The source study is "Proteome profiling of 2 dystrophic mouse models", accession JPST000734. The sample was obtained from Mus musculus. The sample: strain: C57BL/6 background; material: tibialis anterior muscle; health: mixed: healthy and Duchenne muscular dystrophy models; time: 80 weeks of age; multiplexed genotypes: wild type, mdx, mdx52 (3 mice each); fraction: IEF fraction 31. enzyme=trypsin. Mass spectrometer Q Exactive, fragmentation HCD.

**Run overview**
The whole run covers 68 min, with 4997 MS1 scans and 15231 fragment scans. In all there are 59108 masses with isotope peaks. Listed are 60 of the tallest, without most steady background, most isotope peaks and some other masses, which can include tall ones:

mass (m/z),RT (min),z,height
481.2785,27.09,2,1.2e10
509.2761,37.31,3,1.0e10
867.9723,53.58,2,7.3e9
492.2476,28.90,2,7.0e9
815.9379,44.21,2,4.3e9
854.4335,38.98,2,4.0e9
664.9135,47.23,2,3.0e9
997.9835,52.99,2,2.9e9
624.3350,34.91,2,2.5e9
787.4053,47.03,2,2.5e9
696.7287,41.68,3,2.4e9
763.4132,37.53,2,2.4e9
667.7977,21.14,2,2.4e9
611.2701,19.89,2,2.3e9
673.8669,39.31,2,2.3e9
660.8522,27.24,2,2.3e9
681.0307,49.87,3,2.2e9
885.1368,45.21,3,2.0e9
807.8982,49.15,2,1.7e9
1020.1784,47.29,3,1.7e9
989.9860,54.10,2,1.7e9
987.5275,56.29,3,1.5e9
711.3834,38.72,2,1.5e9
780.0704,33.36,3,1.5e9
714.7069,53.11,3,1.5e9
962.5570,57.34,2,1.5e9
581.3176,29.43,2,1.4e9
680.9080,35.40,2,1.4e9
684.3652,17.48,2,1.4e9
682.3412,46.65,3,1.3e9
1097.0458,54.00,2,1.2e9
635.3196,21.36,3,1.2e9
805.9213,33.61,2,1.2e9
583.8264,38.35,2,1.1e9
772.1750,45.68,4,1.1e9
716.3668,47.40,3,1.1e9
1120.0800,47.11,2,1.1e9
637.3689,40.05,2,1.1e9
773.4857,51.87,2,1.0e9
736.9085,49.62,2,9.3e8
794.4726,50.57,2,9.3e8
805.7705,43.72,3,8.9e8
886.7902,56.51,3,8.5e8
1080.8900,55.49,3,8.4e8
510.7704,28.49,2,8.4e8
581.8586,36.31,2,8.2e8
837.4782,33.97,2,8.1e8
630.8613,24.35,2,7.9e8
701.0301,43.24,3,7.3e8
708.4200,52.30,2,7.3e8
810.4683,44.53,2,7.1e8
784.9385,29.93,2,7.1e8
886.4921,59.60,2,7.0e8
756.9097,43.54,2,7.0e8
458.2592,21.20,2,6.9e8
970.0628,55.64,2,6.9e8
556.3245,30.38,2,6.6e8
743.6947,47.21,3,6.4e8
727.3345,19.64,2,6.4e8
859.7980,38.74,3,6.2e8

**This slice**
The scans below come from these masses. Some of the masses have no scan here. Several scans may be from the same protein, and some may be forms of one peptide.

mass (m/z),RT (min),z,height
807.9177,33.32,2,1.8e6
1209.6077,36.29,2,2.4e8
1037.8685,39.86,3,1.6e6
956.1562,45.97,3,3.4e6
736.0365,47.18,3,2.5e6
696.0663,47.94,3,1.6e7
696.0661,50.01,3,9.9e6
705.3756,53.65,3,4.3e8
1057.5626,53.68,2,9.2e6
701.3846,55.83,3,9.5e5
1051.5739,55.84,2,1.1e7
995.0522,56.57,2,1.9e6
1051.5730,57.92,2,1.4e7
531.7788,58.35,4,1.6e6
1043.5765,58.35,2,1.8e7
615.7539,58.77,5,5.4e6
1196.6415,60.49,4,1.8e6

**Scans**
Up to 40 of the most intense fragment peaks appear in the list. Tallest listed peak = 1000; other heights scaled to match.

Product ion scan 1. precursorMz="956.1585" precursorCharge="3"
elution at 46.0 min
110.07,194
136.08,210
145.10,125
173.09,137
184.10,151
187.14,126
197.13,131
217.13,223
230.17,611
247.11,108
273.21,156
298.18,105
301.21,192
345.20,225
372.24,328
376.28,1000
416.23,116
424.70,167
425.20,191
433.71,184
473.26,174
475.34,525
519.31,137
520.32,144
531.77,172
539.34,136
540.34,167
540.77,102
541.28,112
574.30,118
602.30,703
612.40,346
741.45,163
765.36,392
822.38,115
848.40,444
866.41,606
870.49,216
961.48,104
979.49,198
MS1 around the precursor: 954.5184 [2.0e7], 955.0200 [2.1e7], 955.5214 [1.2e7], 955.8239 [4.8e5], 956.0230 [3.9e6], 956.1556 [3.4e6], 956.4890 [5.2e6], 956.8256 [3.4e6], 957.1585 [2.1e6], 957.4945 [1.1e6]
Interpreted peaks:
ion	m/z
y1	376.28
b4	602.30
intact tag	230.17
b6	866.41
y2	475.34
b6-H2O	848.40
b5	765.36
y3	612.40
b1	345.20
y5	870.49
Imm-Y	136.08
b7	979.49
Imm-H	110.07
b3	473.26
y4	741.45
int(TA)	173.09
int(TA-CO)	145.10
a4	574.30
b2	416.23
b7-H2O	961.48
Sequences that fit:
#1 [TMT6plex]-DAGEYTITATNPFGTK[Succinyl]EEHVK[TMT6plex]: 85%
Source protein: Titin (Ttn, A2ASS6)

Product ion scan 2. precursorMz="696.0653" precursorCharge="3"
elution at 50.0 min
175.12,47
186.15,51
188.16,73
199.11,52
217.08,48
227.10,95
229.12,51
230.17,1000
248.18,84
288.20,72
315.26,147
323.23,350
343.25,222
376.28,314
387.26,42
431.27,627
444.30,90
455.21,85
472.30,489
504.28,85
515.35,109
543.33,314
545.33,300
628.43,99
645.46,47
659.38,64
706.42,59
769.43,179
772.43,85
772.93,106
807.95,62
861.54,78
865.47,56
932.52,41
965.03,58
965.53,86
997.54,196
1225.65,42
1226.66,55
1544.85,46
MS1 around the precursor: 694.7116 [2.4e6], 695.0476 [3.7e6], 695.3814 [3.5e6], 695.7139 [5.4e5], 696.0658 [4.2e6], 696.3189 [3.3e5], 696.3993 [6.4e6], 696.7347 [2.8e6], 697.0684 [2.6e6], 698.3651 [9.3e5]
Interpreted peaks:
ion	m/z
intact tag	230.17
y5 2+	431.27
b2	472.30
y3 2+	323.23
b3	543.33
y1	376.28
y7 2+	545.33
b1	343.25
b7	997.54
b5	769.43
a1	315.26
y11 2+ isotope	772.93
y3-NH3	628.43
int(PE)	227.10
a2	444.30
int(PELD)	455.21
y11 2+	772.43
y5	861.54
y9 2+	659.38
y12 2+	807.95
b9 isotope	1226.66
int(PE-CO)	199.11
int(LD)	229.12
int(SE)	217.08
y3	645.46
b9	1225.65
Sequences that fit:
#1 [TMT6plex]-LEAPELDLDSELRK[TMT6plex]: 99%
Source protein: Titin (Ttn, A2ASS6)

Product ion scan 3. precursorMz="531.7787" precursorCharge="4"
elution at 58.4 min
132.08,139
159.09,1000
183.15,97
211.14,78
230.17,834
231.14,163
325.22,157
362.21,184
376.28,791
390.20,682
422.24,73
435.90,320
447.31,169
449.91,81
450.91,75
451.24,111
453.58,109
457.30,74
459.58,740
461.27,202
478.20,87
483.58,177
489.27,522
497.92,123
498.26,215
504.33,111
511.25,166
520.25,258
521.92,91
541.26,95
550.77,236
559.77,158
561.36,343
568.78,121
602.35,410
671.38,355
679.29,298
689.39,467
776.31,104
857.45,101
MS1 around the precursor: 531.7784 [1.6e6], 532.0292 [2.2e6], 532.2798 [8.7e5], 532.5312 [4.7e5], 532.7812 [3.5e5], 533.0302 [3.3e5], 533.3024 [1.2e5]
Interpreted peaks:
ion	m/z
Imm-W	159.09
intact tag	230.17
y1	376.28
b1	390.20
b2	489.27
b4	689.39
b3	602.35
b4-H2O	671.38
y4	561.36
y8 2+	520.25
a2	461.27
a1	362.21
y2	447.31
y8-H2O 2+	511.25
y9-H2O 2+	559.77
y9 2+	568.78
y3	504.33
b5-H2O	857.45
int(LP-CO)	183.15
int(LP)	211.14
Sequences that fit:
#1 [TMT6plex]-C[Carbamidomethyl]VLSWLPPLDDGGAK[TMT6plex] and a potassium ion in place of a proton (+37.956 Da), position not fixed by the fragments: 90%
Source protein: Titin (Ttn, A2ASS6)

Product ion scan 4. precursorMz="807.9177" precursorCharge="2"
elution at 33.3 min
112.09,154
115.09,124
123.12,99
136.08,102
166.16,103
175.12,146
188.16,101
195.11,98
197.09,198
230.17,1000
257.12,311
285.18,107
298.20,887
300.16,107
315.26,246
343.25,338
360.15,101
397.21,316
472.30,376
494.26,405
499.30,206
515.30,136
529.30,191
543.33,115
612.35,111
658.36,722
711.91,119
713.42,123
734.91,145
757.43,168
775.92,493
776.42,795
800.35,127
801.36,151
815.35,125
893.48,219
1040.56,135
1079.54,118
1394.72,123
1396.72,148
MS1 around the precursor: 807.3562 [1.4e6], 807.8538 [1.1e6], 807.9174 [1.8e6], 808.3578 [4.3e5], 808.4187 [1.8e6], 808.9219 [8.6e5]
Interpreted peaks:
ion	m/z
intact tag	230.17
b4	658.36
b2	472.30
b1	343.25
a1	315.26
b8 2+	529.30
b5	757.43
Imm-R-NH3	112.09
b8-NH3	1040.56
b3	543.33
Sequences that fit:
#1 [TMT6plex]-LEADVSGRP[Oxidation]PPTM: 30%
#2 [TMT6plex]-LEADVSGRPP[Oxidation]PTM: 30%
#3 [TMT6plex]-LEADVSGRPPP[Oxidation]TM: 30%
Source protein: Titin (Ttn, A2ASS6)

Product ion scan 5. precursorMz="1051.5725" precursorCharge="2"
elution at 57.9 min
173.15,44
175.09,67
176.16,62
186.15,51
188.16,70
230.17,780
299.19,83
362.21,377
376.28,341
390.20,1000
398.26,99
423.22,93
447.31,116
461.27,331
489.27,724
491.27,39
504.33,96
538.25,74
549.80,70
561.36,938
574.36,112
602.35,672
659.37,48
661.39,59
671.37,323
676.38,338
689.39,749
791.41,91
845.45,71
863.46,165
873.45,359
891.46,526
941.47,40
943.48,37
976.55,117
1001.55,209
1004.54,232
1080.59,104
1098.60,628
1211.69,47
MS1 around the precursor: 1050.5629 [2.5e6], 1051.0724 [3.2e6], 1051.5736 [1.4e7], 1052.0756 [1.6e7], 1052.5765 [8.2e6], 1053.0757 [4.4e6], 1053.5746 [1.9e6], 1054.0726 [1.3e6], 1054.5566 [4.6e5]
Against scan 3, the neutral mass is about 21.96 Da lighter. Recurring here: that scan's b1, b2, b3, b4, y1, y2, y3 and y4.
Interpreted peaks:
ion	m/z
b1	390.20
y4	561.36
intact tag	230.17
b4	689.39
b2	489.27
b3	602.35
y9	1098.60
b5	891.46
a1	362.21
b5-H2O	873.45
y1	376.28
y5	676.38
a2	461.27
b4-H2O	671.37
b6	1004.54
y8	1001.55
a5	863.46
a6	976.55
y2	447.31
a3	574.36
y9-H2O	1080.59
y3	504.33
int(PPLD)	423.22
y6	791.41
int(PPLDD)	538.25
y9 2+	549.80
a4	661.39
y10	1211.69
Sequences that fit:
#1 [TMT6plex]-C[Carbamidomethyl]VLSW[Oxidation]LPPLDDGGAK[TMT6plex]: 90%
Source protein: Titin (Ttn, A2ASS6)

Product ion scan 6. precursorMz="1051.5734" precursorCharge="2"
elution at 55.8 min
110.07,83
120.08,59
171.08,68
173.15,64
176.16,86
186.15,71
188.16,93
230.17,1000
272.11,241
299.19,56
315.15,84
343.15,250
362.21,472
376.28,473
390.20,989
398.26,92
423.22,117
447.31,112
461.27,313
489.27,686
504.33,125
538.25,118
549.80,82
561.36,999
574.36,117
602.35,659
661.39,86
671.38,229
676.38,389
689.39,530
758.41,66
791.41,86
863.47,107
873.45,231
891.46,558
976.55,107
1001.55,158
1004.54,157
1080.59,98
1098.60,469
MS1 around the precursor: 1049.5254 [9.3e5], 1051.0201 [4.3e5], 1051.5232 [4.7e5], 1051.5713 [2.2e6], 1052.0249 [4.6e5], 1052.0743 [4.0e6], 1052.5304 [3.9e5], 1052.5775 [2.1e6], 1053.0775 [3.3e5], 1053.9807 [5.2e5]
Same precursor as scan 5, but 2 min earlier. Shared peaks include that scan's y2, y3, y4, y5, y6, y8, y9 and y9 2+.
Interpreted peaks:
ion	m/z
intact tag	230.17
y4	561.36
b1	390.20
b2	489.27
b3	602.35
b5	891.46
b4	689.39
y1	376.28
a1	362.21
y9	1098.60
y5	676.38
a2	461.27
b5-H2O	873.45
b4-H2O	671.38
y8	1001.55
b6	1004.54
y3	504.33
int(PPLDD)	538.25
int(PPLD)	423.22
a3	574.36
y2	447.31
a5	863.47
a6	976.55
y9-H2O	1080.59
y6	791.41
a4	661.39
y9 2+	549.80
Sequences that fit:
#1 [TMT6plex]-C[Carbamidomethyl]VLSW[Oxidation]LPPLDDGGAK[TMT6plex]: 90%
Source protein: Titin (Ttn, A2ASS6)

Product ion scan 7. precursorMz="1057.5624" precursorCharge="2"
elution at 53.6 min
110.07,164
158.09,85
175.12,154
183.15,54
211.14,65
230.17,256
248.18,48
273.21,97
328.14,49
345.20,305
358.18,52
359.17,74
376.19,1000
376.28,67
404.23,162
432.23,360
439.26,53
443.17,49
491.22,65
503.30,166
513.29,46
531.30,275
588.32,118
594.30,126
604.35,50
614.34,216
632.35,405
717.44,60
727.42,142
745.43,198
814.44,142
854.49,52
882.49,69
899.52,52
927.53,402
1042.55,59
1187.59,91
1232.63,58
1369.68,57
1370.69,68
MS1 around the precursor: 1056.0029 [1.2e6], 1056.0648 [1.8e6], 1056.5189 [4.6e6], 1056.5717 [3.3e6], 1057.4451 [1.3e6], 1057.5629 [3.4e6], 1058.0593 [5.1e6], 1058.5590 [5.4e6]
Interpreted peaks:
ion	m/z
y4	376.19
b4	632.35
y9	927.53
b2	432.23
b1	345.20
b3	531.30
intact tag	230.17
b4-H2O	614.34
b5	745.43
a3	503.30
Imm-H	110.07
a2	404.23
y1	175.12
y8	814.44
b5-H2O	727.42
b8 2+	594.30
b8	1187.59
y1-NH3	158.09
y4-NH3	359.17
b6	882.49
y12 isotope	1370.69
int(LP)	211.14
y5	491.22
a5	717.44
y10	1042.55
y11	1232.63
y12	1369.68
int(LP-CO)	183.15
int(DLPL)	439.26
y4-H2O	358.18
a6	854.49
a4	604.35
int(HW[Trp->Kynurenin])	328.14
int(HW[Trp->Kynurenin]D)	443.17
b3-H2O	513.29
Sequences that fit:
#1 [TMT6plex]-DSVTLHW[Trp->Kynurenin]DLPLIDGGSR: 90%
Source protein: Titin (Ttn, A2ASS6)

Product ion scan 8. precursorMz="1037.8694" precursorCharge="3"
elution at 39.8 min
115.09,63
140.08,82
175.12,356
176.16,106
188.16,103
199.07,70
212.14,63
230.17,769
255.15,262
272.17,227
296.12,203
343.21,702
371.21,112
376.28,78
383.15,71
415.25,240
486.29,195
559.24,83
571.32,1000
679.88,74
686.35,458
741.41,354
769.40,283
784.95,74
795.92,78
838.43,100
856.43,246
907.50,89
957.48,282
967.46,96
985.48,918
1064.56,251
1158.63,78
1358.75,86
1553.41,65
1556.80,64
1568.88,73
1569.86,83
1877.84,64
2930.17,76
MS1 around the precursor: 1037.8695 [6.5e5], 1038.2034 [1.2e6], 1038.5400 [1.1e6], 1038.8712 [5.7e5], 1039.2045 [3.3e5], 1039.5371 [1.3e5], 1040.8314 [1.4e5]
Interpreted peaks:
ion	m/z
y5	571.32
b8	985.48
intact tag	230.17
y3	343.21
y6	686.35
y1	175.12
a6	741.41
b6	769.40
a8	957.48
y2-NH3	255.15
b7	856.43
b2	415.25
y2	272.17
b3	486.29
b7-H2O	838.43
b8-H2O	967.46
y15 2+	907.50
y10	1358.75
int(PSESTG)	559.24
y8	1158.63
y12 2+	784.95
y10 2+	679.88
y12	1568.88
Sequences that fit:
#1 [TMT6plex]-NAAD[Dehydrated]SVSEPSESTGPITVK[TMT6plex]DDVEAPR: 65%
#2 [TMT6plex]-NAADS[Dehydrated]VSEPSESTGPITVK[TMT6plex]DDVEAPR: 15%
#3 [TMT6plex]-NAADSVS[Dehydrated]EPSESTGPITVK[TMT6plex]DDVEAPR: 5%
Source protein: Titin (Ttn, A2ASS6)

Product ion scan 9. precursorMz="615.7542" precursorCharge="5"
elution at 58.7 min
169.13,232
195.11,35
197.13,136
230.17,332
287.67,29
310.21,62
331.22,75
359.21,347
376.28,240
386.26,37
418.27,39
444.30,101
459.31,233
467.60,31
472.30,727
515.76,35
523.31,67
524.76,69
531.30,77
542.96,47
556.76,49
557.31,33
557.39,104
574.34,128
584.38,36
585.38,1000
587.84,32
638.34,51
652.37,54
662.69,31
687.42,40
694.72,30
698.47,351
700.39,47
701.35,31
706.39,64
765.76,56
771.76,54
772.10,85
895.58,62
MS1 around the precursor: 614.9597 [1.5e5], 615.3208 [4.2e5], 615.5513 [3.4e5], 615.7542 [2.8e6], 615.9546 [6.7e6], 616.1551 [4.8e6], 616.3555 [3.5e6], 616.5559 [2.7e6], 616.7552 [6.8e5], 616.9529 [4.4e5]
Interpreted peaks:
ion	m/z
b3	585.38
b2	472.30
b4	698.47
b1	359.21
intact tag	230.17
y1	376.28
y2-CH4SO	459.31
int(PV-CO)	169.13
int(PV)	197.13
y3-CH4SO	574.34
a3	557.39
a2	444.30
a1	331.22
y7-CH4SO 2+	524.76
y2	523.31
int(PVLIK[TMT6plex]D)	895.58
int(LPV)	310.21
y3	638.34
y7 2+	556.76
y4-CH4SO	687.42
int(PP)	195.11
Sequences that fit:
#1 [TMT6plex]-ELLLPVLIK[TMT6plex]DQLEPPEIDM[Oxidation]K[TMT6plex] + a calcium ion in place of two protons (+37.947 Da) (site open): 40%
Source protein: Titin (Ttn, A2ASS6), if the peptide is right

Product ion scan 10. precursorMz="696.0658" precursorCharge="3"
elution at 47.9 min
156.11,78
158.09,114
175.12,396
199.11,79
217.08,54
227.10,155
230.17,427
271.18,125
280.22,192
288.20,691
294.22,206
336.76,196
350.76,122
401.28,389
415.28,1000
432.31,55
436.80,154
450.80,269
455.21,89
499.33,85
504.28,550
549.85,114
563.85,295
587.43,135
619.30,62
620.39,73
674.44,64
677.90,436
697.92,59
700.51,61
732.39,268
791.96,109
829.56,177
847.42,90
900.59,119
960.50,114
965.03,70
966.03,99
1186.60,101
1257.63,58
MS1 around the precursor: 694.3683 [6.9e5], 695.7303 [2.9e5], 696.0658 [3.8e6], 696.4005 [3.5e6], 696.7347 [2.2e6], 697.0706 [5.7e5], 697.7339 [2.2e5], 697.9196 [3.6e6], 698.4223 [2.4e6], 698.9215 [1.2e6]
Interpreted peaks:
ion	m/z
b3 2+	415.28
y2	288.20
y4	504.28
b8 2+	677.90
intact tag	230.17
y1	175.12
b6 2+	563.85
b4 2+	450.80
y6	732.39
b1 2+	294.22
b3	829.56
int(PE)	227.10
b1	587.43
y2-NH3	271.18
b2 2+	350.76
b4	900.59
y1-NH3	158.09
y8	960.50
b10 2+	791.96
y10	1186.60
y7	847.42
int(PELD)	455.21
b5 2+	499.33
int(PE-CO)	199.11
b7 2+	620.39
y5	619.30
b2	700.51
y11	1257.63
int(SE)	217.08
Sequences that fit:
#1 [TMT6plex]-K[TMT6plex]LEAPELDLDSELR: 99%
Source protein: Titin (Ttn, A2ASS6)

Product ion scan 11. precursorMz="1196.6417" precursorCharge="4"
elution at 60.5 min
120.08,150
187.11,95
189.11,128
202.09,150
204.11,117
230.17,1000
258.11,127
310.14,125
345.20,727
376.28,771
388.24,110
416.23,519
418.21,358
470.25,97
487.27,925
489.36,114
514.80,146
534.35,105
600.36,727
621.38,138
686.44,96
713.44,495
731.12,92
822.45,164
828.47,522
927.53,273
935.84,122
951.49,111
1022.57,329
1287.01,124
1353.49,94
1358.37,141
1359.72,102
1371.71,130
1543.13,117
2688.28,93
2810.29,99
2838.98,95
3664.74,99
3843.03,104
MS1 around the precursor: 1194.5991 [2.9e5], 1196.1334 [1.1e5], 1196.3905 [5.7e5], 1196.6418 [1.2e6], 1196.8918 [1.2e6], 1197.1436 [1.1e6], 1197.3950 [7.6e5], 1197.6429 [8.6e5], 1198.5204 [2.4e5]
Interpreted peaks:
ion	m/z
intact tag	230.17
b3	487.27
y1	376.28
b4	600.36
b1	345.20
b6	828.47
b2	416.23
b5	713.44
y15 2+	1022.57
b7	927.53
y6	822.45
Imm-F	120.08
y4	621.38
y21 3+	935.84
y7	951.49
a2	388.24
y3	534.35
Sequences that fit:
#1 [TMT6plex]-DAAIIDVTSSFTSLVLDNVNRYDSGK[TMT6plex]YTLTLENSSGTK[TMT6plex] with an M+1 precursor: 85%
Source protein: Titin (Ttn, A2ASS6)

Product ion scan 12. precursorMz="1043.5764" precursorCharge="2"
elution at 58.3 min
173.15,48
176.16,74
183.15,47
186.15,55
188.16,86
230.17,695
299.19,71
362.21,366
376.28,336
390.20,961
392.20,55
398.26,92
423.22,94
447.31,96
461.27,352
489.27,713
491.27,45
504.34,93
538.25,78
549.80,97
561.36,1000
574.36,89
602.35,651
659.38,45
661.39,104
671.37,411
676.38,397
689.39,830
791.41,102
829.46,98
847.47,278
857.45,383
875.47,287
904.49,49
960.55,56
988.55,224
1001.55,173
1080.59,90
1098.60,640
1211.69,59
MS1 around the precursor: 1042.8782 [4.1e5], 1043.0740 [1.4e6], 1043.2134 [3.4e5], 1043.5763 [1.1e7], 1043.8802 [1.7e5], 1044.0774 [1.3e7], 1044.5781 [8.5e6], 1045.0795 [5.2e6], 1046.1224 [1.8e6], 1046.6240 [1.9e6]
Relative to scan 5, this peptide measures about 15.99 Da lighter. The peaks in common include scan 5's y3, y4, y5, y6, y8, y9, y9 2+ and y10. Moved by the same mass: that scan's b5 to 875.47, b6 to 988.55.
Interpreted peaks:
ion	m/z
y4	561.36
b1	390.20
b4	689.39
b2	489.27
intact tag	230.17
b3	602.35
y9	1098.60
b4-H2O	671.37
y5	676.38
b5-H2O	857.45
a1	362.21
a2	461.27
y1	376.28
b5	875.47
a5	847.47
b6	988.55
y8	1001.55
a4	661.39
y6	791.41
y9 2+	549.80
y2	447.31
int(PPLD)	423.22
y3	504.34
y9-H2O	1080.59
a3	574.36
int(PPLDD)	538.25
y10	1211.69
a6	960.55
y7	904.49
Sequences that fit:
#1 [TMT6plex]-C[Carbamidomethyl]VLSWLPPLDDGGAK[TMT6plex]: 99%
Source protein: Titin (Ttn, A2ASS6)

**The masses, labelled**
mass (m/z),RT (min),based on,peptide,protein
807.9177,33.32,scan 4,[TMT6plex]-LEADVSGRP[Oxidation]PPTM (site uncertain),Ttn
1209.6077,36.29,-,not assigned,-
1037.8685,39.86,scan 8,[TMT6plex]-NAAD[Dehydrated]SVSEPSESTGPITVK[TMT6plex]DDVEAPR (site uncertain),Ttn
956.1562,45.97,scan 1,[TMT6plex]-DAGEYTITATNPFGTK[Succinyl]EEHVK[TMT6plex],Ttn
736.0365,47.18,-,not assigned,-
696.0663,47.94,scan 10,[TMT6plex]-K[TMT6plex]LEAPELDLDSELR,Ttn
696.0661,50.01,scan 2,[TMT6plex]-LEAPELDLDSELRK[TMT6plex],Ttn
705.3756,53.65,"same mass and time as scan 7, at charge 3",[TMT6plex]-DSVTLHW[Trp->Kynurenin]DLPLIDGGSR,Ttn
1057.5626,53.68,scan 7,[TMT6plex]-DSVTLHW[Trp->Kynurenin]DLPLIDGGSR,Ttn
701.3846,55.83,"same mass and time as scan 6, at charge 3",[TMT6plex]-C[Carbamidomethyl]VLSW[Oxidation]LPPLDDGGAK[TMT6plex],Ttn
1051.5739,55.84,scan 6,[TMT6plex]-C[Carbamidomethyl]VLSW[Oxidation]LPPLDDGGAK[TMT6plex],Ttn
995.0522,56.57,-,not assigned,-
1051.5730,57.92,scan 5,[TMT6plex]-C[Carbamidomethyl]VLSW[Oxidation]LPPLDDGGAK[TMT6plex],Ttn
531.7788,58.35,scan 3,"[TMT6plex]-C[Carbamidomethyl]VLSWLPPLDDGGAK[TMT6plex], carrying a potassium ion in place of a proton (+37.956 Da) at an undetermined site",Ttn
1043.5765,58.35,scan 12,[TMT6plex]-C[Carbamidomethyl]VLSWLPPLDDGGAK[TMT6plex],Ttn
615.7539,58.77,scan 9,[TMT6plex]-ELLLPVLIK[TMT6plex]DQLEPPEIDM[Oxidation]K[TMT6plex] + a calcium ion in place of two protons (+37.947 Da) (site open) (only a guess),"Ttn, if the peptide is right"
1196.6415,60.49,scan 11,[TMT6plex]-DAAIIDVTSSFTSLVLDNVNRYDSGK[TMT6plex]YTLTLENSSGTK[TMT6plex] with an M+1 precursor,Ttn

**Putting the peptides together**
- Scans 1, 2, 3, 4, 5, 6, 7, 8, 10, 11 and 12: 8 peptides of Titin (Ttn, A2ASS6). These scans cover residues 22235-22255, 22671-22687, 23270-23282, 23361-23375, 24774-24811, 25807-25821 and 27552-27577 of its 35213 residues. Scan 9 may belong here too.